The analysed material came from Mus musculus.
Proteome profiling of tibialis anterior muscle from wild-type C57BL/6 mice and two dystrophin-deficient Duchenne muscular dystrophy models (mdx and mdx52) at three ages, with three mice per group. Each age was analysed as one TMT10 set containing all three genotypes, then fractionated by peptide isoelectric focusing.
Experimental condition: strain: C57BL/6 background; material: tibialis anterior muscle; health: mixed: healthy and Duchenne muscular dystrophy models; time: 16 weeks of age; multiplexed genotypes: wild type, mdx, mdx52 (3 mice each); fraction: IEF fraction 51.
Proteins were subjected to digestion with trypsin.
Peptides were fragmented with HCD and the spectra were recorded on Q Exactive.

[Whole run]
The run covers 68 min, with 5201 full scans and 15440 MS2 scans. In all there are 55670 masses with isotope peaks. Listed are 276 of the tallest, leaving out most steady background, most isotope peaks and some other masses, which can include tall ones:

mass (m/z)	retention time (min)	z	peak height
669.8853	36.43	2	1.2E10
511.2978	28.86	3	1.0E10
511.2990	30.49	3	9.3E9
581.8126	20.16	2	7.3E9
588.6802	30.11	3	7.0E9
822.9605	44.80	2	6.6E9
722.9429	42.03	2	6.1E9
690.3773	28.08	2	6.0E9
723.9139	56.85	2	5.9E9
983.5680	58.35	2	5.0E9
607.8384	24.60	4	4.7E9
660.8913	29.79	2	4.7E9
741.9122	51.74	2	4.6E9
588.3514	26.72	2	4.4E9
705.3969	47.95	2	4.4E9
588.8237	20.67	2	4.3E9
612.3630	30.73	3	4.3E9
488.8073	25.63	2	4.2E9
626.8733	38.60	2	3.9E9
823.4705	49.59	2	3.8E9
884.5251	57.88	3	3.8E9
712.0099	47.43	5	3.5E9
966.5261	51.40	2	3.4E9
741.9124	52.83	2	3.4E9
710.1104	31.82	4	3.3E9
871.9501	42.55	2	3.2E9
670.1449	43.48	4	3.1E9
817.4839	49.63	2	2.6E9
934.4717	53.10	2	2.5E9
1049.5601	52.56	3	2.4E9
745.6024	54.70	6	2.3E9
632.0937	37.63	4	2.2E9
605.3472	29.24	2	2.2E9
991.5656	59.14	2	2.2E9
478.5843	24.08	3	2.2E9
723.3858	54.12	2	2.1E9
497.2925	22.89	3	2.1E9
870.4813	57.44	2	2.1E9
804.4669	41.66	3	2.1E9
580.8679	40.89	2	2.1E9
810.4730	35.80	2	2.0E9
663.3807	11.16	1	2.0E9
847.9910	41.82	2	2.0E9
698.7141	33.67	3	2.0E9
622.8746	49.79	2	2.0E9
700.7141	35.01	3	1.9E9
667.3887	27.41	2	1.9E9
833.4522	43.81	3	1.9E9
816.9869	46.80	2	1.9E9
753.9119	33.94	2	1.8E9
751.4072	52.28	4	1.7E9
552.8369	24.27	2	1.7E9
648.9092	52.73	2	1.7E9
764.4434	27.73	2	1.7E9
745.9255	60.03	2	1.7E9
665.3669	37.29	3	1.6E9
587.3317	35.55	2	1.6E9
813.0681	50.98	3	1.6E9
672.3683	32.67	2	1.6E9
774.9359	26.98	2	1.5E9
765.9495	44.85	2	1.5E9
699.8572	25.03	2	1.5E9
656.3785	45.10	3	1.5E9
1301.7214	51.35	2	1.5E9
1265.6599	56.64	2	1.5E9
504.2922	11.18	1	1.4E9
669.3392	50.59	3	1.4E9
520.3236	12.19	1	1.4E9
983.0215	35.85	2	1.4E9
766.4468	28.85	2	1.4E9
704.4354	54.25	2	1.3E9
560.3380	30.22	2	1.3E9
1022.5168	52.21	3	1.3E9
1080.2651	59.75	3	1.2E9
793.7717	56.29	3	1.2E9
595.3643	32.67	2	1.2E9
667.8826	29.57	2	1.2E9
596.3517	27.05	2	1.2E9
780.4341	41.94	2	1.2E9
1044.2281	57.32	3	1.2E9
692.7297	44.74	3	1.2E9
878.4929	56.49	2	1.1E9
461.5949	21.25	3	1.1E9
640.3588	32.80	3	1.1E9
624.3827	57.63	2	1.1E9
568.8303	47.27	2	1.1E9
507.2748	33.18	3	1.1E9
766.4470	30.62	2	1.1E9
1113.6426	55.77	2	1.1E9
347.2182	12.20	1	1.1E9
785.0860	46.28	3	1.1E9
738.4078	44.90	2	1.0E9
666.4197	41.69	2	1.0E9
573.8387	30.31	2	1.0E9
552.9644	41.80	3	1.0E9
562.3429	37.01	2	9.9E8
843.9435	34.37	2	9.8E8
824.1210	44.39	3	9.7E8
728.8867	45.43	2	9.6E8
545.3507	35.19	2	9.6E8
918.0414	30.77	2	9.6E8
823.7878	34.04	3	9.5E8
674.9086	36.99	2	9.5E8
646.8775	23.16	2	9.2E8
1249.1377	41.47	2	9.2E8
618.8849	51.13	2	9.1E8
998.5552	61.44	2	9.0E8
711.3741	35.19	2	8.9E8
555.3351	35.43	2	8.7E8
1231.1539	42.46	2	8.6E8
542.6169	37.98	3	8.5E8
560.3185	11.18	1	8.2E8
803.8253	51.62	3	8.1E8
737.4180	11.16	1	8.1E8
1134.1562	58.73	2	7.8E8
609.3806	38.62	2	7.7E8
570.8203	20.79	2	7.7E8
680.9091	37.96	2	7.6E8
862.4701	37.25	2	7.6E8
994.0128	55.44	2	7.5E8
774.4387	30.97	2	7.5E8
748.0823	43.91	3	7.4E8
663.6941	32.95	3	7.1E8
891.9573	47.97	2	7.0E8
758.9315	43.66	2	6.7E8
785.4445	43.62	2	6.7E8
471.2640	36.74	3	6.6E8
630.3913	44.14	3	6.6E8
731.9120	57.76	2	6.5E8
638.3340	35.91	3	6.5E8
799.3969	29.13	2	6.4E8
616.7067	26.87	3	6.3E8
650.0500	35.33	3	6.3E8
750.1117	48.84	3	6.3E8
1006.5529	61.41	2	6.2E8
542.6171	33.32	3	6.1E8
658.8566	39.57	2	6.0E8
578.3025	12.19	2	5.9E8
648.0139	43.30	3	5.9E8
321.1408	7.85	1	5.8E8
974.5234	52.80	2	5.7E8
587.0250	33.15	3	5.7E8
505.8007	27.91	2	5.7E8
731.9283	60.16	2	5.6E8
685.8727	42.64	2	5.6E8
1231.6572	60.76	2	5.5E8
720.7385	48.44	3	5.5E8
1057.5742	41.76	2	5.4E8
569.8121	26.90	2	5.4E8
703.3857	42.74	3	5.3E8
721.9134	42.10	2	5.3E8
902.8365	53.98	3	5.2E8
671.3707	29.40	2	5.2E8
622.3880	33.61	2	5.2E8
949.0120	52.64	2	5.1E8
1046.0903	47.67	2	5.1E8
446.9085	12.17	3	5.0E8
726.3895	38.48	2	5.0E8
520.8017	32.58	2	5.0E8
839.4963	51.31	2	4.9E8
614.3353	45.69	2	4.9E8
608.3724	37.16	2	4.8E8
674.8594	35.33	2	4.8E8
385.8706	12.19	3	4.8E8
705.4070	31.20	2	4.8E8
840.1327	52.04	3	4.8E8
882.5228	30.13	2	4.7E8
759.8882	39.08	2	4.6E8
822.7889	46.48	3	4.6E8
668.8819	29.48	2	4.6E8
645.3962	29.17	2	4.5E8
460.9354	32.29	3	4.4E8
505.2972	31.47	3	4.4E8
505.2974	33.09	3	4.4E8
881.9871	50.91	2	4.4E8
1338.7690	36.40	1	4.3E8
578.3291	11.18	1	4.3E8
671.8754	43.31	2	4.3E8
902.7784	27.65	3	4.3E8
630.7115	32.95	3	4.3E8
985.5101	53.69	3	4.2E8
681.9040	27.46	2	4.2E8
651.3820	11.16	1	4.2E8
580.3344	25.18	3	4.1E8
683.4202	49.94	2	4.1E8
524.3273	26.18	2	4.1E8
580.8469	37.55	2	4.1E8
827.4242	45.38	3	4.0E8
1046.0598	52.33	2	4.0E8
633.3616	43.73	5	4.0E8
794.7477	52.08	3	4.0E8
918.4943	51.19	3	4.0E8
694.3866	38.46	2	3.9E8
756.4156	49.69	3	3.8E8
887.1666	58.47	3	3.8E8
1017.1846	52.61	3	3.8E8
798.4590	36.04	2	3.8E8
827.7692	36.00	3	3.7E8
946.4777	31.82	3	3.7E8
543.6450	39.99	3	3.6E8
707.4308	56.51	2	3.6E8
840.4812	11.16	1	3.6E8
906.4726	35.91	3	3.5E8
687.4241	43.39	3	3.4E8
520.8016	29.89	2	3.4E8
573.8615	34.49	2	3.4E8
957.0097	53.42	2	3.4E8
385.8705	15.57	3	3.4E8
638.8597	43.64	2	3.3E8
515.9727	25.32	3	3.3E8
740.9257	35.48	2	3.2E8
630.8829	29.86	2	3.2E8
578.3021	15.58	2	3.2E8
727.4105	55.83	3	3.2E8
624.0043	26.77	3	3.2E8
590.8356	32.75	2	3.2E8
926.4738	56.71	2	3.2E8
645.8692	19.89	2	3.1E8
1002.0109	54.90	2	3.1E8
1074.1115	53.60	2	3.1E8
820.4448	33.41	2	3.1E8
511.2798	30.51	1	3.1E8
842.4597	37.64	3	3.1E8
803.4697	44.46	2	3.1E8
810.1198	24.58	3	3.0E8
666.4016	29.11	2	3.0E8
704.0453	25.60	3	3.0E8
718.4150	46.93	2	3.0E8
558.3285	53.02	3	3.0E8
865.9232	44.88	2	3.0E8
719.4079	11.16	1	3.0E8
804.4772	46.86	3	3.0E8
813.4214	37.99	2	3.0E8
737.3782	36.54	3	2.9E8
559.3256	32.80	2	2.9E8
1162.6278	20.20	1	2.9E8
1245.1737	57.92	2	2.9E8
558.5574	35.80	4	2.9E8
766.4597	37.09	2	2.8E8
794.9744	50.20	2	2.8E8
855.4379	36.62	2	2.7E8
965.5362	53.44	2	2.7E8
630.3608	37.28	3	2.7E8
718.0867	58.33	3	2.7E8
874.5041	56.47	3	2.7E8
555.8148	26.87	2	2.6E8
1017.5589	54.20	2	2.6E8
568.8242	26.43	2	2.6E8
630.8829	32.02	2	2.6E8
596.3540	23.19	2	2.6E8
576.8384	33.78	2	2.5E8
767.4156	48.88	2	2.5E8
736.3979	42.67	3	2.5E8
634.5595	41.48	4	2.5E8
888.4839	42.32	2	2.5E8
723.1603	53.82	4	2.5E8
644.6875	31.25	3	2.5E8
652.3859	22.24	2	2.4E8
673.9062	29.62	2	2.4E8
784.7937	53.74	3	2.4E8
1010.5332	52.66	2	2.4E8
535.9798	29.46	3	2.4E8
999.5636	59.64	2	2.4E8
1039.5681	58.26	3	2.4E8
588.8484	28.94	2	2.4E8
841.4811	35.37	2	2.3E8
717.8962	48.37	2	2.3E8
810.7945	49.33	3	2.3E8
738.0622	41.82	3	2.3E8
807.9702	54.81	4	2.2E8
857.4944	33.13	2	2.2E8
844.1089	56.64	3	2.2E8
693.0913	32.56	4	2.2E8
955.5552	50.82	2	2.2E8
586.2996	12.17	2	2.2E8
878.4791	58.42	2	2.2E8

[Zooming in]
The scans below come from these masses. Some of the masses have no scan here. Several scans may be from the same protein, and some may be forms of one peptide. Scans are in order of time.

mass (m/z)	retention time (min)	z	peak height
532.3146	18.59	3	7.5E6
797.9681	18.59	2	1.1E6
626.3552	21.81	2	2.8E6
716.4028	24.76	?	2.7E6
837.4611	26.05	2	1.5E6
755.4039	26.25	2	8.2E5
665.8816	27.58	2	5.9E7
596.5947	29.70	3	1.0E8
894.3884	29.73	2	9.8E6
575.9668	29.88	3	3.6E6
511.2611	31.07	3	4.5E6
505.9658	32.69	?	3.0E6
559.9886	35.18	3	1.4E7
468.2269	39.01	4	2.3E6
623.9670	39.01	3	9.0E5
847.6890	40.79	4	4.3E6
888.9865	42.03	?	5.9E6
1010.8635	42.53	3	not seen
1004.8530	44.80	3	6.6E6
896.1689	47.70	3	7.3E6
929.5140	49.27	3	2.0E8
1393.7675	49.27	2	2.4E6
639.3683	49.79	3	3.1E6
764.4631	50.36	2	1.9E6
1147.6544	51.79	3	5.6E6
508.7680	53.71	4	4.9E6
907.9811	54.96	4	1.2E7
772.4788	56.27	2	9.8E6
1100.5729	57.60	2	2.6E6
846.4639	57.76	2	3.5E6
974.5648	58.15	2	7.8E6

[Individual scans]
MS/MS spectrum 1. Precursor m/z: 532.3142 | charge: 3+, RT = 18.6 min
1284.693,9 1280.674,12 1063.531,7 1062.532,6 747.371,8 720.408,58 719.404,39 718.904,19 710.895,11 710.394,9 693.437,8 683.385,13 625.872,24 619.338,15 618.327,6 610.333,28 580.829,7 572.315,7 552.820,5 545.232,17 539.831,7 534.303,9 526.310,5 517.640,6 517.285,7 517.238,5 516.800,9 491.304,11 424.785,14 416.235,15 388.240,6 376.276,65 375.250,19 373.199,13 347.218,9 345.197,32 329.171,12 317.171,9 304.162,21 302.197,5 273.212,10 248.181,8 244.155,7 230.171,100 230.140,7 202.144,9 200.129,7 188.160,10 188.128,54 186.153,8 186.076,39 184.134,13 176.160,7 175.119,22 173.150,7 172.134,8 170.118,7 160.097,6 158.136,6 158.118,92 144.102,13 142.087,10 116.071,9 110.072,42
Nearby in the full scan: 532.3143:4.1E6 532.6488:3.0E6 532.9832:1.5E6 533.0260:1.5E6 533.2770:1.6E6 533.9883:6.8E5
Interpreted peaks: y1 +K(tmt) = 376.276, y2 +N(deam) = 491.304, y3^2+ +K(tmt) = 424.785, y5^2+ +TE = 539.831, y7^2+ +AT = 625.872, b1 +(tmt)-D = 345.197, b2 +A = 416.235, b3 +T = 517.285, b4 +T = 618.327, b5 +E = 747.371, b6^2+ +K(tmt) = 552.820, b7^2+ +N(deam) = 610.333, a2 = 388.240, prec-H2O^3+ = 526.310, tag ion = 230.171
Matches:
1. (tmt)-DATTEK(tmt)N(deam)K(tmt) [0.99]
From: Ryanodine receptor 1 (Ryr1, E9PZQ0)

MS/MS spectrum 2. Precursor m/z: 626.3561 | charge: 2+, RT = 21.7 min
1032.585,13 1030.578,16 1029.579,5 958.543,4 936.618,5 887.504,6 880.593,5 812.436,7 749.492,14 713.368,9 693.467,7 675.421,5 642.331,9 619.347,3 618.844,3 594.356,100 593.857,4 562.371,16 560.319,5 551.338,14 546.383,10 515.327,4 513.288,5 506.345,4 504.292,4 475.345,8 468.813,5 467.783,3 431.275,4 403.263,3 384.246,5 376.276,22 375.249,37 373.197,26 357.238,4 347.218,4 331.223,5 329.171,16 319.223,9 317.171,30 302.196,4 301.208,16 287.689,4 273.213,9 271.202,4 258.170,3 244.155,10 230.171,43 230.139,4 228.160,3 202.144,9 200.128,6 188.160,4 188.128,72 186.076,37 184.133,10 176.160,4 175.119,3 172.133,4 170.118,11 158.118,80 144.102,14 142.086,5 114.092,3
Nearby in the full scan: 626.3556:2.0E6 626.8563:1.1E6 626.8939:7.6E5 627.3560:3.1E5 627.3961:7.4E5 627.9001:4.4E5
Interpreted peaks: y1 +K(tmt) = 376.276, y2 +V = 475.345, y3 +A = 546.383, y4 +E = 675.421, b1 +(tmt)-A = 301.208, y6-CH4SO = 887.504, b2-CH4SO = 384.246, b3-CH4SO = 513.288, b4-CH4SO = 642.331, b5-CH4SO = 713.368, b6-CH4SO = 812.436, a1 = 273.213, prec-CH4SO^2+ = 594.356, tag ion = 230.171
Matches:
1. (tmt)-AM(ox)EEAVK(tmt) [0.90]
From: Coiled-coil domain-containing protein 91 (Ccdc91, Q9D8L5)

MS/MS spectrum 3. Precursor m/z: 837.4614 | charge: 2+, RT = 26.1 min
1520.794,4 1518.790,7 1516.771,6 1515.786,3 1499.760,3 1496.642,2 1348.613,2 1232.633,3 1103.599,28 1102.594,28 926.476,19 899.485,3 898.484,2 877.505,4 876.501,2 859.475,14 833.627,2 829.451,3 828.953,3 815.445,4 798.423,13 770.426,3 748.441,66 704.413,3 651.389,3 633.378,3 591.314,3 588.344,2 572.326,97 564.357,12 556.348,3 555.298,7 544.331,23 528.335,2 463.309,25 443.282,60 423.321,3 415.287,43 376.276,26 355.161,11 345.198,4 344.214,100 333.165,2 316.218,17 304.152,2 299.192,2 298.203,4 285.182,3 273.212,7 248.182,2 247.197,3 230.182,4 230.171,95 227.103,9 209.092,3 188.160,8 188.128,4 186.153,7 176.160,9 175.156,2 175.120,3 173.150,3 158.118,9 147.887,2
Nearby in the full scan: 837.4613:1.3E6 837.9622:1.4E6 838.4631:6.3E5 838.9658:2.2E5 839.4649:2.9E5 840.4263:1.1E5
Interpreted peaks: y1 +K(tmt) = 376.276, y2 +S = 463.309, y3 +T = 564.357, y4 +S = 651.389, y5 +P = 748.441, y6 +Q = 876.501, y8 +PE = 1102.594, b1 +(tmt)-N = 344.214, b2 +V = 443.282, b3 +E = 572.326, b5 +PE = 798.423, b6 +Q = 926.476, y4-H2O = 633.378, y6-NH3 = 859.475, b3-NH3 = 555.298, a1 = 316.218, a2 = 415.287, a3 = 544.331, a5 = 770.426, a6 = 898.484, prec-NH3^2+ = 828.953, int. EP-H2O = 209.092, int. EP = 227.103, int. PEQ = 355.161, tag ion = 230.171, prec-NH3^2+ isotope = 829.451, y8 isotope = 1103.599
Matches:
1. (tmt)-NVEPEQPSTSK(tmt) [0.99]
From: Cell death regulator Aven (Aven, Q9D9K3)

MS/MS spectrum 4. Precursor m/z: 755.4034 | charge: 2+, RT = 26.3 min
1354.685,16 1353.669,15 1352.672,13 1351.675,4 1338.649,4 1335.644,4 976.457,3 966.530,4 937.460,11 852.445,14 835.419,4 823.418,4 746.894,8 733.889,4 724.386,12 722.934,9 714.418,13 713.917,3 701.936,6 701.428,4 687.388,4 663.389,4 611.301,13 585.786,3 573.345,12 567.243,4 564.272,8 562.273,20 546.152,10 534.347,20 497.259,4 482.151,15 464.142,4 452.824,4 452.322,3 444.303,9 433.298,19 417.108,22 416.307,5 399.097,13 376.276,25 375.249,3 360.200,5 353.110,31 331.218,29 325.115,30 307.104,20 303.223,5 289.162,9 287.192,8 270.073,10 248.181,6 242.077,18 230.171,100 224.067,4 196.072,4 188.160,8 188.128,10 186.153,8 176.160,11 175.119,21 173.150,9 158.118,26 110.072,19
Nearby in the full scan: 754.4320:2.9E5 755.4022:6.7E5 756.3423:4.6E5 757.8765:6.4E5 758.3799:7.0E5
Interpreted peaks: y1 +K(tmt) = 376.276, y2 +G = 433.298, y3 +T = 534.347, y4 +E = 663.389, y5 +C(cam) = 823.418, y6 +N = 937.460, b1 +(tmt)-T = 331.218, b2 +L = 444.303, b3 +Q(deam) = 573.345, b4 +N = 687.388, b6 +C(cam)E = 976.457, a1 = 303.223, a2 = 416.307, prec-NH3^2+ = 746.894, tag ion = 230.171
Matches:
1. (tmt)-TLQ(deam)NC(cam)ETGK(tmt) [0.99]
From: ADP-ribose glycohydrolase MACROD1 (Macrod1, Q922B1)

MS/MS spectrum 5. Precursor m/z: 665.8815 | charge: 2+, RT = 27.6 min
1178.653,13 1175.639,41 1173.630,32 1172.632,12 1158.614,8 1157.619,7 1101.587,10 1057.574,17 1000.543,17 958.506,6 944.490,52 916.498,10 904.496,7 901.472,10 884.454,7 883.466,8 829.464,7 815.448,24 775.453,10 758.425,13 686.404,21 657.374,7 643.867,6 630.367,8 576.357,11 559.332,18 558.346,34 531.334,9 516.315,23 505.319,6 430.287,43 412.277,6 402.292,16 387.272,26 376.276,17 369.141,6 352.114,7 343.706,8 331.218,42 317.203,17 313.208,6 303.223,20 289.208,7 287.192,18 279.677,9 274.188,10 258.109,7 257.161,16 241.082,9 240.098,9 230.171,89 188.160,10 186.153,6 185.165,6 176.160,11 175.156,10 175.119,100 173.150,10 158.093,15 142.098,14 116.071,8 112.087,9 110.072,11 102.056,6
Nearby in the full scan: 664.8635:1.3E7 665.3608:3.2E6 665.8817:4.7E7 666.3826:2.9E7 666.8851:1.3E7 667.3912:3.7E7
Interpreted peaks: y1 +R = 175.119, y2 +V = 274.188, y3 +I = 387.272, y4 +E = 516.315, y7 +QQE = 901.472, y8 +V = 1000.543, b1 +(tmt)-T = 331.218, b2 +V = 430.287, b3 +Q = 558.346, b4 +Q = 686.404, b5 +E = 815.448, b6 +E = 944.490, b7 +I = 1057.574, y1-NH3 = 158.093, y2-NH3 = 257.161, y7-H2O = 883.466, y7-NH3 = 884.454, b2-H2O = 412.277, a1 = 303.223, a2 = 402.292, a6 = 916.498, prec-NH3^2+ = 657.374, int. QE-H2O = 240.098, int. QE = 258.109, imm. E = 102.056, imm. R-NH3 = 112.087, tag ion = 230.171
Matches:
1. (tmt)-TVQQEEIVR [0.99]
From: Xin actin-binding repeat-containing protein 2 (Xirp2, Q4U4S6)

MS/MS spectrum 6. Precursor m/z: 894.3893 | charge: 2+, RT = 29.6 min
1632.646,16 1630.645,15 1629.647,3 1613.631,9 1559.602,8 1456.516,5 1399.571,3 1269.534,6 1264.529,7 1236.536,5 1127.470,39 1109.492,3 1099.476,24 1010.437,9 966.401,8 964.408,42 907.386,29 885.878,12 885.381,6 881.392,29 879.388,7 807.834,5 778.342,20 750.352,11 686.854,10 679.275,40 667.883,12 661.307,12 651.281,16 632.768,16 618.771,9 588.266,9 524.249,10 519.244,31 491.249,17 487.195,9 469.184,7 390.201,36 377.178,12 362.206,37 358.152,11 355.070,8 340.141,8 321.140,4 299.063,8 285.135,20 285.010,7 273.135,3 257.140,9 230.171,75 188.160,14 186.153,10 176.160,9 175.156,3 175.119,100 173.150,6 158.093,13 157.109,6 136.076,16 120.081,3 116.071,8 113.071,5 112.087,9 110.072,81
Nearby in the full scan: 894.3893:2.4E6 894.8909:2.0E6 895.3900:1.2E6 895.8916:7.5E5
Interpreted peaks: y1 +R = 175.119, y3 +SD = 377.178, y4 +F = 524.249, y5 +H = 661.307, y7 +GY = 881.392, y8 +E = 1010.437, y10 +C(cam)V = 1269.534, b1 +(tmt)-C(cam) = 390.201, b2 +E = 519.244, b3 +C(cam) = 679.275, b4 +V = 778.342, b5 +E = 907.386, b6 +G = 964.408, b7 +Y = 1127.470, b8 +H = 1264.529, b8^2+ = 632.768, y1-H2O = 157.109, y1-NH3 = 158.093, a1 = 362.206, a2 = 491.249, a3 = 651.281, a4 = 750.352, a5 = 879.388, a7 = 1099.476, a8 = 1236.536, prec-H2O^2+ = 885.381, prec-NH3^2+ = 885.878, int. HF-CO = 257.140, int. HF = 285.135, int. GYH = 358.152, int. EGYH = 487.195, imm. H = 110.072, imm. R-NH3 = 112.087, imm. F = 120.081, imm. Y = 136.076, tag ion = 230.171
Matches:
1. (tmt)-C(cam)EC(cam)VEGYHFSDR [0.99]
From: Nidogen-1 (Nid1, P10493)

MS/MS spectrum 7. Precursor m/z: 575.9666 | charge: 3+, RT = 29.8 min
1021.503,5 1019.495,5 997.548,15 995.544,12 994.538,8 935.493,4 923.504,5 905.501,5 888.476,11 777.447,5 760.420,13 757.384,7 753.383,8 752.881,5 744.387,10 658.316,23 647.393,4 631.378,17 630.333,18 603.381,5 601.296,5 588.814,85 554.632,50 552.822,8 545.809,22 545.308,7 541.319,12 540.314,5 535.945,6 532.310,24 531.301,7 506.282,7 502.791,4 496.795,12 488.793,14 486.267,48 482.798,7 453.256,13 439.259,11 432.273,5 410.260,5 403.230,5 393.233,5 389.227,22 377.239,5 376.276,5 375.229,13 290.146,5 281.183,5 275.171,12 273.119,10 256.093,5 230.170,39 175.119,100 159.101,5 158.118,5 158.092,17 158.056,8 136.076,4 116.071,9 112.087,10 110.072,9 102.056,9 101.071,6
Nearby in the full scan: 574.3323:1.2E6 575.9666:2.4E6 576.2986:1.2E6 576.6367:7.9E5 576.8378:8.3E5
Interpreted peaks: y1 +R = 175.119, y2 +D = 290.146, y3 +I = 403.230, b1 +(tmt)-Y = 393.233, b2^2+ +R = 275.171, b4 +VE = 777.447, b4^2+ = 389.227, b5 +Q = 905.501, b5^2+ = 453.256, b6^2+ +V = 502.791, b7^2+ +G = 531.301, b8^2+ +D = 588.814, y1-NH3 = 158.092, y2-NH3 = 273.119, y4-CH4SO = 486.267, y5-CH4SO = 601.296, y6-CH4SO = 658.316, y7-CH4SO = 757.384, b2-NH3 = 532.310, b3-NH3 = 631.378, b4-NH3 = 760.420, b5-NH3 = 888.476, prec-CH4SO^3+ = 554.632, imm. Q = 101.071, imm. E = 102.056, imm. R-NH3 = 112.087, imm. Y = 136.076, tag ion = 230.170
Matches:
1. (tmt)-YRVEQVGDM(ox)IDR [0.99]
From: Exocyst complex component 7 (Exoc7, O35250)

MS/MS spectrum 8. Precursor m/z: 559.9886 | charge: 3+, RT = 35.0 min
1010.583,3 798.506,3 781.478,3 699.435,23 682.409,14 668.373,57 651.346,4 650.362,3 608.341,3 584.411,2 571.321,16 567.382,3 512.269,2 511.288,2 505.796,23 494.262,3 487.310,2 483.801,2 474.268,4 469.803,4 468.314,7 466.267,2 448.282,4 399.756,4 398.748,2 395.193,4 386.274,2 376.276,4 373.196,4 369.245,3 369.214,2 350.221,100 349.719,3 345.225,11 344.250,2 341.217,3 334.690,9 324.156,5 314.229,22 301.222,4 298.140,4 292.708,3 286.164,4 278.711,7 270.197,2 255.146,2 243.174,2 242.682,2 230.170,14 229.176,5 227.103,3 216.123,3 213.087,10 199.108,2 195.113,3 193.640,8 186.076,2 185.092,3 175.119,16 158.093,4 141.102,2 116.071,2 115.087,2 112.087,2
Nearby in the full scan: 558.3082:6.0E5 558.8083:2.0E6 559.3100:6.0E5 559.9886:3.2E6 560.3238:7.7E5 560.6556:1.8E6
Interpreted peaks: y1 +R = 175.119, y3 +AV = 345.225, y4 +E = 474.268, y5 +P = 571.321, y5^2+ = 286.164, y6 +P = 668.373, y6^2+ = 334.690, b1 +(tmt)-R = 386.274, b1^2+ = 193.640, b2^2+ +V = 243.174, b3 +V = 584.411, b3^2+ = 292.708, b4 +D = 699.435, b4^2+ = 350.221, b5 +V = 798.506, b5^2+ = 399.756, b6^2+ +P = 448.282, b7 +D = 1010.583, b7^2+ = 505.796, y1-NH3 = 158.093, y6-H2O = 650.362, y6-NH3 = 651.346, b2-NH3 = 468.314, b3-NH3 = 567.382, b4-NH3 = 682.409, b4-H2O^2+ = 341.217, b5-NH3 = 781.478, int. PD-CO = 185.092, int. PP = 195.113, int. PE-CO = 199.108, int. PD = 213.087, int. PE = 227.103, int. PEA = 298.140, int. PPE = 324.156, int. PPEA = 395.193, int. PPEAV = 494.262, imm. R-NH3 = 112.087, tag ion = 230.170
Matches:
1. (tmt)-RVVDVPDPPEAVR [0.99]
From: Myosin-binding protein C, fast-type (Mybpc2, Q5XKE0)

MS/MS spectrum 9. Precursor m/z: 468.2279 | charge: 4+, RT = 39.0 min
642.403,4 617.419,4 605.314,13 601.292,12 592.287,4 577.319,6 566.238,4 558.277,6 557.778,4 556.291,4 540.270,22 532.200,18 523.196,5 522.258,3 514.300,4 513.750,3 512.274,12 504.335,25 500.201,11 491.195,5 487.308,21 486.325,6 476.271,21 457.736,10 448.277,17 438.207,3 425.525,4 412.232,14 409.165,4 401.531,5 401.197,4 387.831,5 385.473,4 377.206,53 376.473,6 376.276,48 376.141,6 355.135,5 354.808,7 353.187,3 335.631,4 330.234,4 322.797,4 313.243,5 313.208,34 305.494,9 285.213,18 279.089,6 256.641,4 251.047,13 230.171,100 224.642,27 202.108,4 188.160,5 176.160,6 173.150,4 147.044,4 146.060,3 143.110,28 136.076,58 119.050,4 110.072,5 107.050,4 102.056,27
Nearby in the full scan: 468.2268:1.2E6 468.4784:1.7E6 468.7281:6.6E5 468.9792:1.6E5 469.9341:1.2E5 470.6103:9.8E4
Interpreted peaks: y1 +K(tmt) = 376.276, y2 +Q = 504.335, y3 +I = 617.419, y6^2+ +E(k)C(cam)V = 522.258, y7^2+ +A = 557.778, y8^2+ +S = 601.292, b1 +(tmt)-M(ox) = 377.206, b2 +Y = 540.270, y2-H2O = 486.325, y2-NH3 = 487.308, y6-NH3^2+ = 513.750, y8-H2O^2+ = 592.287, b2-CH4SO = 476.271, b3-CH4SO = 605.314, a2 = 512.274, imm. E = 102.056, imm. Y = 136.076, tag ion = 230.171
Matches:
1. (tmt)-M(ox)YESAEC(cam)VIQK(tmt) and a potassium ion in place of a proton (+37.956 Da), position not fixed by the fragments [0.90]
From: GTPase IMAP family member 4 (Gimap4, Q99JY3)

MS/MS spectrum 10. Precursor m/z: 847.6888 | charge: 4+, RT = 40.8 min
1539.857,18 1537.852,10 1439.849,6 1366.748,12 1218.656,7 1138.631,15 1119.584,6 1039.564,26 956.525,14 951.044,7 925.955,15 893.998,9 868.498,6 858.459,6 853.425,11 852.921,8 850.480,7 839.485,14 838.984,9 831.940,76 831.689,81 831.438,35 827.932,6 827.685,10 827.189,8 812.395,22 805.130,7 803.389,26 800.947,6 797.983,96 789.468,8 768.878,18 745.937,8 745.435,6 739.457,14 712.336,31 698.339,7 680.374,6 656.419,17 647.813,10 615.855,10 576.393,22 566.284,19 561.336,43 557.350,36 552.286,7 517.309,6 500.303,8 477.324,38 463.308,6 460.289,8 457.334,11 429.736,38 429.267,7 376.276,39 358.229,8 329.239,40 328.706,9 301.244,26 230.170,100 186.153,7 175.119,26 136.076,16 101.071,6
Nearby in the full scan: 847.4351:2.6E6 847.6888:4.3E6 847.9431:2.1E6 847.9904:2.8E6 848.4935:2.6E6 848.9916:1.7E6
Interpreted peaks: y1 +R = 175.119, y4 +ATI = 460.289, y5 +T = 561.336, y7^2+ +K(tmt)D = 517.309, b1 +(tmt)-Q = 358.229, b2 +A = 429.267, b3 +A = 500.303, b4^2+ +R = 328.706, b6 +SD = 858.459, b6^2+ = 429.736, b9^2+ +SGE = 566.284, b10^2+ +Y = 647.813, b11^2+ +E = 712.336, b12^2+ +L = 768.878, b13^2+ +S = 812.395, b15^2+ +VQ = 925.955, y17-H2O^2+ = 1119.584, b13-H2O^2+ = 803.389, b14-H2O^2+ = 852.921, prec-CH4SO^4+ = 831.438, imm. Q = 101.071, imm. Y = 136.076, tag ion = 230.170, prec-CH4SO^4+ isotope = 831.689, prec-CH4SO^4+ 2nd isotope = 831.940, b14-H2O^2+ isotope = 853.425
Matches:
1. (tmt)-QAARSDSGEYELSVQIENM(ox)K(tmt)DTATIR isolated at M+1 [0.98]
From: Myosin-binding protein C, fast-type (Mybpc2, Q5XKE0)

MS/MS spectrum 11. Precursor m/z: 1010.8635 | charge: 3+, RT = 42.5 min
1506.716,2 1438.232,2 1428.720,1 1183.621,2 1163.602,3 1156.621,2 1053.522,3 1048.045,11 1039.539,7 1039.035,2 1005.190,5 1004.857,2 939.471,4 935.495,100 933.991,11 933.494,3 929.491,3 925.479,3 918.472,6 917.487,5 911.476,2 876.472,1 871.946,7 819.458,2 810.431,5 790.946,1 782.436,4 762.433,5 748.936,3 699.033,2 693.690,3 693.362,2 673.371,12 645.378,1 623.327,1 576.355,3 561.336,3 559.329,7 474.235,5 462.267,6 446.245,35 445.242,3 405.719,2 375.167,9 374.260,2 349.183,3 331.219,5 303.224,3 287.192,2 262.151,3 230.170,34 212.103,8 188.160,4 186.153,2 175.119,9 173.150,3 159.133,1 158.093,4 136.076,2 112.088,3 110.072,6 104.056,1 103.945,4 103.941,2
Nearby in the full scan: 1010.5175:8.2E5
Interpreted peaks: y1 +R = 175.119, y2 +S = 262.151, y3 +S = 349.183, y4 +L = 462.267, y5 +V = 561.336, y8 +PNY = 935.495, y10 +LD = 1163.602, b1 +(tmt)-T = 331.219, b2 +D = 446.245, b3 +L = 559.329, b4 +N = 673.371, b5 +H = 810.431, b5^2+ = 405.719, b6 +E = 939.471, b7 +N = 1053.522, b9^2+ +LK(tmt) = 762.433, b10^2+ +G = 790.946, b11^2+ +G = 819.458, b22^2+ = 1428.720, y1-NH3 = 158.093, y4-NH3 = 445.242, y8-H2O = 917.487, y8-NH3 = 918.472, b10-NH3^2+ = 782.436, b13-H2O^2+ = 925.479, b15-H2O^2+ = 1039.539, a1 = 303.224, a4 = 645.378, a6 = 911.476, prec-H2O^3+ = 1004.857, prec-NH3^3+ = 1005.190, int. PN = 212.103, int. PNY = 375.167, int. PNYV = 474.235, imm. H = 110.072, imm. R-NH3 = 112.088, imm. Y = 136.076, tag ion = 230.170
Matches:
1. (tmt)-TDLNHENLK(tmt)GGDDLDPNYVLSSR [0.90]
From: Creatine kinase M-type (Ckm, P07310)

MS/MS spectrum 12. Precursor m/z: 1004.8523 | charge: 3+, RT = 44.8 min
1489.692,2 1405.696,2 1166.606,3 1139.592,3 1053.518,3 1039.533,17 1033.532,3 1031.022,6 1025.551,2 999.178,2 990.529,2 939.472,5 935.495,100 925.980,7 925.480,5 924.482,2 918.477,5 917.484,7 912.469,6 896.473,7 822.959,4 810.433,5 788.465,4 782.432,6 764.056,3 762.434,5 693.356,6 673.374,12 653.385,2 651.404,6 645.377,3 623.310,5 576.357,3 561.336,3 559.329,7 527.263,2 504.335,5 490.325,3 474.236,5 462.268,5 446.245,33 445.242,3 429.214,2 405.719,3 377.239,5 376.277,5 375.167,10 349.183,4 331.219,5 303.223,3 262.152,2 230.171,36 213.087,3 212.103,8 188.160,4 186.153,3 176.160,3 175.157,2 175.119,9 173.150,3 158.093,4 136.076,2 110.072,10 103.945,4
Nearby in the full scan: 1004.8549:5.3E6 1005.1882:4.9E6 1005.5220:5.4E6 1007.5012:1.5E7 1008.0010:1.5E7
Interpreted peaks: y1 +R = 175.119, y2 +S = 262.152, y3 +S = 349.183, y4 +L = 462.268, y5 +V = 561.336, y8 +PNY = 935.495, y14 = 1489.692, b1 +(tmt)-T = 331.219, b2 +D = 446.245, b3 +L = 559.329, b4 +N = 673.374, b5 +H = 810.433, b5^2+ = 405.719, b6 +E = 939.472, b7 +N = 1053.518, b7^2+ = 527.263, b8 +L = 1166.606, b9^2+ +K(tmt) = 762.434, b13^2+ = 925.480, b15^2+ +LD = 1039.533, y1-NH3 = 158.093, y4-NH3 = 445.242, y8-H2O = 917.484, y8-NH3 = 918.477, b10-NH3^2+ = 782.432, b15-NH3^2+ = 1031.022, a1 = 303.223, a4 = 645.377, prec-NH3^3+ = 999.178, int. PN = 212.103, int. DP = 213.087, int. PNY = 375.167, int. PNYV = 474.236, imm. H = 110.072, imm. Y = 136.076, tag ion = 230.171, b13^2+ isotope = 925.980
Matches:
1. (tmt)-TDLNHENLK(tmt)GGD(-h2o)DLDPNYVLSSR [0.40]
2. (tmt)-TDLNHENLK(tmt)GGDD(-h2o)LDPNYVLSSR [0.40]
From: Creatine kinase M-type (Ckm, P07310)

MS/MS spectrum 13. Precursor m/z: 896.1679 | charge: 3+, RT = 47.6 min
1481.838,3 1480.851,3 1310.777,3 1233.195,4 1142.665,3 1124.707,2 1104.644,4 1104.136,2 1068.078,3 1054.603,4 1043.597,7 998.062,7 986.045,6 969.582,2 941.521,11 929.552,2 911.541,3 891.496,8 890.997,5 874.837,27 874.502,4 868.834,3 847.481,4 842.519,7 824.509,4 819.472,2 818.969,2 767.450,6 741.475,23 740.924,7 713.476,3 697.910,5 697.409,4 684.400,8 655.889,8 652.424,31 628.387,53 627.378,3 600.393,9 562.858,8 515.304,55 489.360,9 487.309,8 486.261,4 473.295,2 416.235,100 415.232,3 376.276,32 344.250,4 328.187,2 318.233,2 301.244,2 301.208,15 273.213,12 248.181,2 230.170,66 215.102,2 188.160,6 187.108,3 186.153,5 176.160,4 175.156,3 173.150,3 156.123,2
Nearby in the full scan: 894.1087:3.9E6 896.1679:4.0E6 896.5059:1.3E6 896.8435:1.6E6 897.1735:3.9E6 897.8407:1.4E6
Interpreted peaks: y1 +K(tmt) = 376.276, y2 +L = 489.360, y3 +Y = 652.424, y4 +D = 767.450, y5 +K(tmt) = 1124.707, y5^2+ = 562.858, y6^2+ +E = 627.378, y7 +G = 1310.777, y7^2+ = 655.889, b1 +(tmt)-A = 301.208, b2 +D = 416.235, b3 +V = 515.304, b4 +I = 628.387, b5 +I = 741.475, b6 +T = 842.519, b7 +S = 929.552, b9 +GG = 1043.597, b10 +V = 1142.665, y9-CH4SO = 1480.851, b6-H2O = 824.509, b7-H2O = 911.541, a1 = 273.213, a3 = 487.309, a4 = 600.393, a5 = 713.476, prec-CH4SO^3+ = 874.837, int. VS = 187.108, int. DV = 215.102, int. DVI = 328.187, int. K(tmt)D = 473.295, tag ion = 230.170
Matches:
1. (tmt)-ADVIITSGGVSM(ox)GEK(tmt)DYLK(tmt) [0.99]
From: Gephyrin (Gphn, Q8BUV3)

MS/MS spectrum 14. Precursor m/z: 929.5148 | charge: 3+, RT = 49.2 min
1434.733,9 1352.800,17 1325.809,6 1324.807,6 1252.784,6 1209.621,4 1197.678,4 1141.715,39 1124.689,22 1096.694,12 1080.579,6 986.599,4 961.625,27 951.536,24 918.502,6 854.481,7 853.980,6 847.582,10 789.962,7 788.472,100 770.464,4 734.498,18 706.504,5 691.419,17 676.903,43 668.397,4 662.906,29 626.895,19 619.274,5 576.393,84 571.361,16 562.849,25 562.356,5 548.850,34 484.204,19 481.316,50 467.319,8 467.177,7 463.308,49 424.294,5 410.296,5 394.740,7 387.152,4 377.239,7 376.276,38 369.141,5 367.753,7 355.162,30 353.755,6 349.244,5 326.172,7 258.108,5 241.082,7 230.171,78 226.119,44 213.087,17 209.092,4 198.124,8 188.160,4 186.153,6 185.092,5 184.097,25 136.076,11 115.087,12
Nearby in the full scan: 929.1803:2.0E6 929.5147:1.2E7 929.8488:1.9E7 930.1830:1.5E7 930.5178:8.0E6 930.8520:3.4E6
Interpreted peaks: y1 +K(tmt) = 376.276, y2 +S = 463.308, y3 +L = 576.393, y4 +D = 691.419, y5 +P = 788.472, y5^2+ = 394.740, y6 +Y = 951.536, y7 +E = 1080.579, y8 +E = 1209.621, y10 +PQ = 1434.733, b1 +(tmt)-F = 377.239, b2 +K(tmt) = 734.498, b2^2+ = 367.753, b3 +L = 847.582, b3^2+ = 424.294, b4 +N = 961.625, b4^2+ = 481.316, b5 +Y = 1124.689, b5^2+ = 562.849, b6 +K(succ) = 1352.800, b6^2+ = 676.903, b9^2+ +PQE = 853.980, b10^2+ +E = 918.502, y5-H2O = 770.464, b6-NH3^2+ = 668.397, a1 = 349.244, a2 = 706.504, a5 = 1096.694, a6 = 1324.807, int. PD-CO = 185.092, int. PQ-CO = 198.124, int. PD = 213.087, int. PQ = 226.119, int. QE = 258.108, int. K(succ)P = 326.172, int. PQE = 355.162, int. QEE-H2O = 369.141, int. QEE = 387.152, int. PQEE = 484.204, imm. Y = 136.076, tag ion = 230.171, b9^2+ isotope = 854.481, a6 isotope = 1325.809
Matches:
1. (tmt)-FK(tmt)LNYK(succ)PQEEYPDLSK(tmt) [0.90]
From: Creatine kinase M-type (Ckm, P07310)

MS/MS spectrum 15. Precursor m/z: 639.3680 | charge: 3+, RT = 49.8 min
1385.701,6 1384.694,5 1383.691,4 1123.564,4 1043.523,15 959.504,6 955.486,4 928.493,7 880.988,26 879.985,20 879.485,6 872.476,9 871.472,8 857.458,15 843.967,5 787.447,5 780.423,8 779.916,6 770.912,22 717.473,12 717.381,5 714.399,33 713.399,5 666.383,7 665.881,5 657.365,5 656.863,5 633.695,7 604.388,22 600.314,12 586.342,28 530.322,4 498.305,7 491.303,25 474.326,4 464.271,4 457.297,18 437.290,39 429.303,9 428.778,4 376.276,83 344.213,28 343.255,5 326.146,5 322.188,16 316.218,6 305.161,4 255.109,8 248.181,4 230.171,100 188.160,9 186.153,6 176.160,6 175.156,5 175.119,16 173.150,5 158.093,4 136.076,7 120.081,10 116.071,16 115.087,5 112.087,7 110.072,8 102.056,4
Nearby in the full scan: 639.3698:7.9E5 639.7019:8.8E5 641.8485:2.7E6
Interpreted peaks: y1 +K(tmt) = 376.276, y2 +D = 491.303, y3 +I = 604.388, y4 +L = 717.473, y5^2+ +R = 437.290, y7^2+ +AD = 530.322, y9^2+ +QE(me) = 665.881, b1 +(tmt)-N = 344.213, b2 +L = 457.297, b3 +E = 586.342, b4 +Q = 714.399, b5 +E(me) = 857.458, b6 +A = 928.493, b7 +D = 1043.523, b8^2+ +R = 600.314, b9^2+ +L = 656.863, b10^2+ +I = 713.399, b11^2+ +D = 770.912, y5-NH3^2+ = 428.778, y9-NH3^2+ = 657.365, a1 = 316.218, a2 = 429.303, prec-NH3^3+ = 633.695, int. DRLI = 498.305, imm. E = 102.056, imm. R-NH3 = 112.087, tag ion = 230.171, y9^2+ isotope = 666.383
Matches:
1. (tmt)-NLEQE(me)ADRLIDK(tmt) [0.90]
From: Laminin subunit alpha-2 (Lama2, Q60675)

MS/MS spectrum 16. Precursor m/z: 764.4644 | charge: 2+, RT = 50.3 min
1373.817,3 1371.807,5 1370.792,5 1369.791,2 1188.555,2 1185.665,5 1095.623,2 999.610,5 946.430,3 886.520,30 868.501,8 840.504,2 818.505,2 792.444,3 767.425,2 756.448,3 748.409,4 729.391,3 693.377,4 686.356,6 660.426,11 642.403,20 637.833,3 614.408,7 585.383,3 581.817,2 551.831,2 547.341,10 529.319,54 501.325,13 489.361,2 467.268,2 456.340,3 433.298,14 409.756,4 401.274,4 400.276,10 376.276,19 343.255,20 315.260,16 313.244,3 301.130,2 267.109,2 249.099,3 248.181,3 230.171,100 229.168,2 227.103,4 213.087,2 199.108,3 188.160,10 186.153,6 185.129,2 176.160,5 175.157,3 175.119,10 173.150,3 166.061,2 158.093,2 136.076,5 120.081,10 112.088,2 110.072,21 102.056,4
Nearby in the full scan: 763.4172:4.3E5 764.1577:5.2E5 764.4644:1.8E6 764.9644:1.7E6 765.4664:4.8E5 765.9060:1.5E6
Interpreted peaks: y1 +K(tmt) = 376.276, y2 +G = 433.298, y3 +N = 547.341, y4 +L = 660.426, y6 +PE = 886.520, y7 +L = 999.610, y9 +GE = 1185.665, b1 +(tmt)-L = 343.255, b2 +G = 400.276, b3 +E = 529.319, b4 +L = 642.403, b6 +PE = 868.501, b8 +LN = 1095.623, a1 = 315.260, a3 = 501.325, a4 = 614.408, a6 = 840.504, int. PE-CO = 199.108, int. PE = 227.103, imm. E = 102.056, tag ion = 230.171
Matches:
1. (tmt)-LGELPELNGK(tmt) [0.99]
From: Alpha-globin transcription factor CP2 (Tfcp2, Q9ERA0)

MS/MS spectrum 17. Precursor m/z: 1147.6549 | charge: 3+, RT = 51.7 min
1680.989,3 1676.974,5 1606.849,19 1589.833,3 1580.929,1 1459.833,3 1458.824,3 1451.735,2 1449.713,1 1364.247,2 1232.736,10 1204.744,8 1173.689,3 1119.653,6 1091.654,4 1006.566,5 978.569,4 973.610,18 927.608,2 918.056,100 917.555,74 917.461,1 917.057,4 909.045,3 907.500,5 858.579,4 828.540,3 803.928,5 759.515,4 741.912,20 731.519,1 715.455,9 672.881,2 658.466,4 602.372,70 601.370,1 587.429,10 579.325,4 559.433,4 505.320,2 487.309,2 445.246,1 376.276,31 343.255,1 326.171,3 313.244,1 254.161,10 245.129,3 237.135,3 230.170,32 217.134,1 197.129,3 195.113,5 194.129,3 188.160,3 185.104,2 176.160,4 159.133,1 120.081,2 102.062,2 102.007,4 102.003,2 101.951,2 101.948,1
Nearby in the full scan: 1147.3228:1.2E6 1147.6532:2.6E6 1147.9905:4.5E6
Interpreted peaks: y1 +K(tmt) = 376.276, y2 +E = 505.320, y3 +P = 602.372, y4 +I = 715.455, y5 +I = 828.540, y6 +V = 927.608, y14^2+ = 917.555, b1 +(tmt)-K(tmt) = 587.429, b2 +A = 658.466, b3 +T = 759.515, b4 +V = 858.579, b5 +D = 973.610, b5^2+ = 487.309, b7 +AE = 1173.689, b9^2+ +GN = 672.881, b11 +FD = 1606.849, b11^2+ = 803.928, y14-NH3^2+ = 909.045, b11-NH3 = 1589.833, a1 = 559.433, a3 = 731.519, int. PV = 197.129, int. PR = 254.161, int. PVE = 326.171, int. PRPVE = 579.325, imm. F = 120.081, tag ion = 230.170, y14^2+ isotope = 918.056
Matches:
1. (tmt)-K(tmt)ATVDAEGNFDPRPVETLNVIIPEK(tmt) isolated at M+1 [0.99]
From: Ryanodine receptor 1 (Ryr1, E9PZQ0)

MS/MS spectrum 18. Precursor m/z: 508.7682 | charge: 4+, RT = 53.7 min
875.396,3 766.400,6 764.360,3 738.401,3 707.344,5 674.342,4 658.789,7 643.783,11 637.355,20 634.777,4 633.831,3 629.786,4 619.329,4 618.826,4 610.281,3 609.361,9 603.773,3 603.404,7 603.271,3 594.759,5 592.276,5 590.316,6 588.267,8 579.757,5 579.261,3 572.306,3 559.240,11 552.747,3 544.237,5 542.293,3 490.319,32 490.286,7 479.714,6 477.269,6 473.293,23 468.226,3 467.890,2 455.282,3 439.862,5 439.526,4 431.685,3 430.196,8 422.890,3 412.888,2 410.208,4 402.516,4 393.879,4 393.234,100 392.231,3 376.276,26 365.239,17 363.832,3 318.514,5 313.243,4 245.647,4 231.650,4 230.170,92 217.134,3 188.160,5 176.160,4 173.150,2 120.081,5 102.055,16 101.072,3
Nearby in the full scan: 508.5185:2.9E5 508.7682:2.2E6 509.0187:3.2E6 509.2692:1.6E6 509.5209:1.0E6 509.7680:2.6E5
Interpreted peaks: y1 +K(tmt) = 376.276, y2 +N = 490.319, y3 +L = 603.404, y8^2+ = 590.316, y9^2+ +S = 633.831, b1 +(tmt)-Y = 393.234, b2 +P = 490.286, b3 +F = 637.355, b4 +E = 766.400, y2-NH3 = 473.293, a1 = 365.239, a3 = 609.361, a4 = 738.401, imm. Q = 101.072, imm. E = 102.055, imm. F = 120.081, tag ion = 230.170
Matches:
1. (tmt)-YPFESPEAQLLNK(tmt) and a calcium ion in place of two protons (+37.947 Da), position not fixed by the fragments [0.90]
From: Ribonucleoside-diphosphate reductase large subunit (Rrm1, P07742)

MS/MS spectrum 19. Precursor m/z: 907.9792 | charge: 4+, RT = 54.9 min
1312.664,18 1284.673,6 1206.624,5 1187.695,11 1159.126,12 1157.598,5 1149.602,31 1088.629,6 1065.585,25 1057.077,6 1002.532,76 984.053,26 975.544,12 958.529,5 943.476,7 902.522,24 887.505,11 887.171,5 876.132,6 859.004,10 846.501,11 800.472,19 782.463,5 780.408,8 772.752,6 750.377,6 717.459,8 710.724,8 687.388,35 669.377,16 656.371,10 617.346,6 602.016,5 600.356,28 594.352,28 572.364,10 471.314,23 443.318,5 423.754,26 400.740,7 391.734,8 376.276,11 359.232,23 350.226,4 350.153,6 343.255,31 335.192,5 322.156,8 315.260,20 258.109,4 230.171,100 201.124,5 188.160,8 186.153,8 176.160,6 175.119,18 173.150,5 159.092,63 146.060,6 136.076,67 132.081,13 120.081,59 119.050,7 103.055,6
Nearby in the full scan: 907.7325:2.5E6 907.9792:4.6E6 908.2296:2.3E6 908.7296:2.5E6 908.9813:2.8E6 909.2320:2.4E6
Interpreted peaks: y1 +R = 175.119, y4 +QGK(tmt) = 717.459, y4^2+ = 359.232, y5 +E = 846.501, y5^2+ = 423.754, y6 +E = 975.544, y7 +I = 1088.629, y8 +V = 1187.695, y8^2+ = 594.352, y11^2+ +GK(tmt)D = 859.004, y12^2+ +S = 902.522, y12^3+ = 602.016, y13^2+ +Y = 984.053, y13^3+ = 656.371, y14^2+ +Y = 1065.585, y14^3+ = 710.724, y15^3+ +W = 772.752, y17^3+ +FY = 876.132, y19^3+ +SD = 943.476, b1 +(tmt)-L = 343.255, b2 +Q = 471.314, b3 +E = 600.356, b4 +S = 687.388, b5 +I = 800.472, b6 +S = 887.505, b7 +D = 1002.532, b8 +F = 1149.602, b9 +Y = 1312.664, y14-NH3^2+ = 1057.077, b4-H2O = 669.377, b5-H2O = 782.463, a1 = 315.260, a2 = 443.318, a3 = 572.364, a9 = 1284.673, int. SI = 201.124, int. QE = 258.109, int. YW-CO = 322.156, int. YW = 350.153, int. SGK(tmt)D = 617.346, imm. F = 120.081, imm. Y = 136.076, imm. W = 159.092, tag ion = 230.171
Matches:
1. (tmt)-LQESISDFYWYYSGK(tmt)DVIEEQGK(tmt)R isolated at M+1 [0.99]
From: Ryanodine receptor 1 (Ryr1, E9PZQ0)

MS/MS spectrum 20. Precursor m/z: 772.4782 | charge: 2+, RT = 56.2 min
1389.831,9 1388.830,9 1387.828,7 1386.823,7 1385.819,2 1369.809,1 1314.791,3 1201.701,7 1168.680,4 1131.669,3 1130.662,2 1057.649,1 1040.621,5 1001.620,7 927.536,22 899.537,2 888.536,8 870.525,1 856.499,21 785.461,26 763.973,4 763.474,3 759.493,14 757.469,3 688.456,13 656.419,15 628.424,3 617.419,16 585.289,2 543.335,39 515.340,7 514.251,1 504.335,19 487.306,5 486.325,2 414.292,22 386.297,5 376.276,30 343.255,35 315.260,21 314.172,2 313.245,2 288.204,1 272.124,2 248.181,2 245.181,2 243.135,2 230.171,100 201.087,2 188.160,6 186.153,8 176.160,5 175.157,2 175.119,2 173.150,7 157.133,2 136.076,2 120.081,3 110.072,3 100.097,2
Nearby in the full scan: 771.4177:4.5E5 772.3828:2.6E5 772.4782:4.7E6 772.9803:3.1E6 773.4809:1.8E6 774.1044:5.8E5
Interpreted peaks: nothing assigned
Matches: no reliable match

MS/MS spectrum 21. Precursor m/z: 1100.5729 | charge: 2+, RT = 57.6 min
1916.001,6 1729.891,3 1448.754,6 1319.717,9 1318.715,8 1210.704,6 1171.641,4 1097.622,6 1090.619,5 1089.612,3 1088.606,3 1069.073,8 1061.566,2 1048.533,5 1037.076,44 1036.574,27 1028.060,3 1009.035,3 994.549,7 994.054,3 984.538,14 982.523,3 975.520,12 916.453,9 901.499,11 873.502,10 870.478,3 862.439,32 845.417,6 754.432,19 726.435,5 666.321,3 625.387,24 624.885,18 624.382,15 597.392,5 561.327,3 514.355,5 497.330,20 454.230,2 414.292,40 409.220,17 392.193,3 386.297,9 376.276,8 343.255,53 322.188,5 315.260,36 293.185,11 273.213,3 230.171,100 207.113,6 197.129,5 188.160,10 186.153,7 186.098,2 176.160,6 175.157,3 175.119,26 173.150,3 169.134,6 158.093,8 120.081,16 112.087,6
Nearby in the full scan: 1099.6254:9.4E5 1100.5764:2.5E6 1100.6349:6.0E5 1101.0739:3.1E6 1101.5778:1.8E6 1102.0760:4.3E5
Interpreted peaks: y1 +R = 175.119, y2 +F = 322.188, y3 +S = 409.220, y6 +GAE = 666.321, y8 +PV = 862.439, y9 +L = 975.520, y10 +I = 1088.606, b1 +(tmt)-L = 343.255, b2 +A = 414.292, b3 +M(ox) = 561.327, y1-NH3 = 158.093, y3-NH3 = 392.193, y8-NH3 = 845.417, y11-CH4SO = 1171.641, y12-CH4SO = 1318.715, b3-CH4SO = 497.330, b4-CH4SO = 625.387, b5-CH4SO = 754.432, b6-CH4SO = 901.499, b7-CH4SO = 1048.533, a1 = 315.260, a2 = 386.297, int. PVGAE = 454.230, imm. R-NH3 = 112.087, imm. F = 120.081, tag ion = 230.171, y10 isotope = 1089.612, y12-CH4SO isotope = 1319.717
Matches:
1. (tmt)-LAM(ox)QEFM(ox)ILPVGAESFR [0.99]
From: Gamma-enolase (Eno2, P17183)

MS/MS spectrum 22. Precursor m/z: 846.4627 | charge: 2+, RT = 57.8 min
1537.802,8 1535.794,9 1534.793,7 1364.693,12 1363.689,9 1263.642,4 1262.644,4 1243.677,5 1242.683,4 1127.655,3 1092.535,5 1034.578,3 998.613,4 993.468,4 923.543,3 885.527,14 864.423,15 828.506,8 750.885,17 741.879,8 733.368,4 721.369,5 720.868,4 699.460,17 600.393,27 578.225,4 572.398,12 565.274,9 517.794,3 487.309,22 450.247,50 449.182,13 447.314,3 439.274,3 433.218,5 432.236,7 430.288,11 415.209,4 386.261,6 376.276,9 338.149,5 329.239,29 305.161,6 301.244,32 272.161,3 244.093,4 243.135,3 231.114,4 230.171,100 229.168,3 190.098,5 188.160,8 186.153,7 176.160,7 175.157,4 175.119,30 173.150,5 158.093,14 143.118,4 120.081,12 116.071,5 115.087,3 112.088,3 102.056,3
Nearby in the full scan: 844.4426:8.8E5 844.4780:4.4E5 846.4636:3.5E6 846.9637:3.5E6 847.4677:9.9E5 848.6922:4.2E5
Interpreted peaks: y1 +R = 175.119, y3 +QF = 450.247, y4 +D = 565.274, y7 +GLE = 864.423, y8 +E = 993.468, y9 +V = 1092.535, y11 +GL = 1262.644, y12 +T = 1363.689, b1 +(tmt)-V = 329.239, b2 +T = 430.288, b3 +G = 487.309, b4 +L = 600.393, b5 +V = 699.460, b6 +E = 828.506, b7 +G = 885.527, b8 +L = 998.613, b9 +E = 1127.655, b10 +D = 1242.683, y1-NH3 = 158.093, y2-NH3 = 305.161, y3-H2O = 432.236, y3-NH3 = 433.218, a1 = 301.244, a4 = 572.398, int. LE = 243.135, int. DQ = 244.093, int. TGL = 272.161, imm. E = 102.056, imm. R-NH3 = 112.088, imm. F = 120.081, tag ion = 230.171, b10 isotope = 1243.677, y11 isotope = 1263.642, y12 isotope = 1364.693
Matches:
1. (tmt)-VTGLVEGLEDQFR [0.75]

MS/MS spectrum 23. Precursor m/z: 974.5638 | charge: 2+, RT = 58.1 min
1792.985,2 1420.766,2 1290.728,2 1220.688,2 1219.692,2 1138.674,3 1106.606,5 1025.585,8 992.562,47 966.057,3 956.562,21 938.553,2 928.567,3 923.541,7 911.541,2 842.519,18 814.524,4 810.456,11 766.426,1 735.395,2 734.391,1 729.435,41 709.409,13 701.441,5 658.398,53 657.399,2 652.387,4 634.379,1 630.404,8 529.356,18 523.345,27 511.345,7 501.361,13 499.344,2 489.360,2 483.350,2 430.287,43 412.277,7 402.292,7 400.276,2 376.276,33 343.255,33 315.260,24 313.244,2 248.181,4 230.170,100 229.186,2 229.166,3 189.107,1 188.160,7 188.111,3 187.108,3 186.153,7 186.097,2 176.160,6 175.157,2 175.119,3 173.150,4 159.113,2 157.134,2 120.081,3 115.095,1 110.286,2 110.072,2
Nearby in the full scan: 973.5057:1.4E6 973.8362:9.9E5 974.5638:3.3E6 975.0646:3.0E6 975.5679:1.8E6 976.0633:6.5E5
Interpreted peaks: y1 +K(tmt) = 376.276, y2 +F = 523.345, y3 +E = 652.387, y4 +G = 709.409, y5 +T = 810.456, y6 +L = 923.541, y7 +S(-h2o) = 992.562, y8 +N = 1106.606, y9 +L = 1219.692, y10 +A = 1290.728, b1 +(tmt)-L = 343.255, b2 +S = 430.287, b3 +V = 529.356, b4 +E = 658.398, b5 +A = 729.435, b6 +L = 842.519, b7 +N = 956.562, b8 +S(-h2o) = 1025.585, b9 +L = 1138.674, y3-H2O = 634.379, b2-H2O = 412.277, b3-H2O = 511.345, b7-H2O = 938.553, a1 = 315.260, a2 = 402.292, a3 = 501.361, a4 = 630.404, a5 = 701.441, a6 = 814.524, a7 = 928.567, prec-NH3^2+ = 966.057, int. SV-CO = 159.113, int. SV = 187.108, imm. F = 120.081, tag ion = 230.170, y9 isotope = 1220.688
Matches:
1. (tmt)-LSVEALNS(-h2o)LTGEFK(tmt) [0.90]
From: Creatine kinase M-type (Ckm, P07310)

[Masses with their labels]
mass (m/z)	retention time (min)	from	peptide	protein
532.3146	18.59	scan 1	(tmt)-DATTEK(tmt)N(deam)K(tmt)	Ryr1
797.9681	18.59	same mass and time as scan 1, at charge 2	(tmt)-DATTEK(tmt)N(deam)K(tmt)	Ryr1
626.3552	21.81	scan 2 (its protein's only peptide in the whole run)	(tmt)-AM(ox)EEAVK(tmt)	Ccdc91 (rests on one peptide)
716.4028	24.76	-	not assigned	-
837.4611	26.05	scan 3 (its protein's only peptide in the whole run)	(tmt)-NVEPEQPSTSK(tmt)	Aven (rests on one peptide)
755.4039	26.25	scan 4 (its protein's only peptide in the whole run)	(tmt)-TLQ(deam)NC(cam)ETGK(tmt)	Macrod1 (rests on one peptide)
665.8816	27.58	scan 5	(tmt)-TVQQEEIVR	Xirp2
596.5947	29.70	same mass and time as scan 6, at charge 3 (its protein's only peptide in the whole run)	(tmt)-C(cam)EC(cam)VEGYHFSDR	Nid1 (rests on one peptide)
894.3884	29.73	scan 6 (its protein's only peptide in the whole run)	(tmt)-C(cam)EC(cam)VEGYHFSDR	Nid1 (rests on one peptide)
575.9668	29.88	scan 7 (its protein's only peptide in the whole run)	(tmt)-YRVEQVGDM(ox)IDR	Exoc7 (rests on one peptide)
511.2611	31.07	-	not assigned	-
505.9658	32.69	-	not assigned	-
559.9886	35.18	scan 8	(tmt)-RVVDVPDPPEAVR	Mybpc2
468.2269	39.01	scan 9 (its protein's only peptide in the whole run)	(tmt)-M(ox)YESAEC(cam)VIQK(tmt) plus a potassium ion in place of a proton (+37.956 Da), site not determined	Gimap4 (rests on one peptide)
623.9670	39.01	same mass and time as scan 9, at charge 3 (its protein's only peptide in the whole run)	(tmt)-M(ox)YESAEC(cam)VIQK(tmt) with a potassium ion in place of a proton (+37.956 Da); the site is not settled	Gimap4 (rests on one peptide)
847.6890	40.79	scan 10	(tmt)-QAARSDSGEYELSVQIENM(ox)K(tmt)DTATIR isolated at M+1	Mybpc2
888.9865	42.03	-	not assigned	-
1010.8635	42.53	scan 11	(tmt)-TDLNHENLK(tmt)GGDDLDPNYVLSSR	Ckm
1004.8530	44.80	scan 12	(tmt)-TDLNHENLK(tmt)GGD(-h2o)DLDPNYVLSSR (site uncertain)	Ckm
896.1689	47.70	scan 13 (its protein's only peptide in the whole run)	(tmt)-ADVIITSGGVSM(ox)GEK(tmt)DYLK(tmt)	Gphn (rests on one peptide)
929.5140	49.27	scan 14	(tmt)-FK(tmt)LNYK(succ)PQEEYPDLSK(tmt)	Ckm
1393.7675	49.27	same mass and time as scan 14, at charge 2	(tmt)-FK(tmt)LNYK(succ)PQEEYPDLSK(tmt)	Ckm
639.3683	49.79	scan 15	(tmt)-NLEQE(me)ADRLIDK(tmt)	Lama2
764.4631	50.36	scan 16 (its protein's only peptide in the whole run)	(tmt)-LGELPELNGK(tmt)	Tfcp2 (rests on one peptide)
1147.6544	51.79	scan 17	(tmt)-K(tmt)ATVDAEGNFDPRPVETLNVIIPEK(tmt) isolated at M+1	Ryr1
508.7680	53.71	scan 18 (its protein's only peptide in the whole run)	(tmt)-YPFESPEAQLLNK(tmt), carrying a calcium ion in place of two protons (+37.947 Da) at an undetermined site	Rrm1 (rests on one peptide)
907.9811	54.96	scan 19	(tmt)-LQESISDFYWYYSGK(tmt)DVIEEQGK(tmt)R isolated at M+1	Ryr1
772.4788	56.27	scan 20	not assigned	-
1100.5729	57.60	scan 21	(tmt)-LAM(ox)QEFM(ox)ILPVGAESFR	Eno2
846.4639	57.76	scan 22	(tmt)-VTGLVEGLEDQFR (uncertain)	-
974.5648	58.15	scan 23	(tmt)-LSVEALNS(-h2o)LTGEFK(tmt)	Ckm

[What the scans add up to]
- Scans 1, 17 and 19: 3 peptides of Ryanodine receptor 1 (Ryr1, E9PZQ0). These scans cover residues 1379-1386, 2727-2751 and 3929-3952 of its 5035 residues.
- Scans 8 and 10: 2 peptides of Myosin-binding protein C, fast-type (Mybpc2, Q5XKE0). These scans cover residues 629-641 and 896-921 of its 1136 residues.
- Scans 11, 12, 14 and 23: 3 peptides of Creatine kinase M-type (Ckm, P07310). These scans cover residues 10-25, 108-130 and 157-170 of its 381 residues.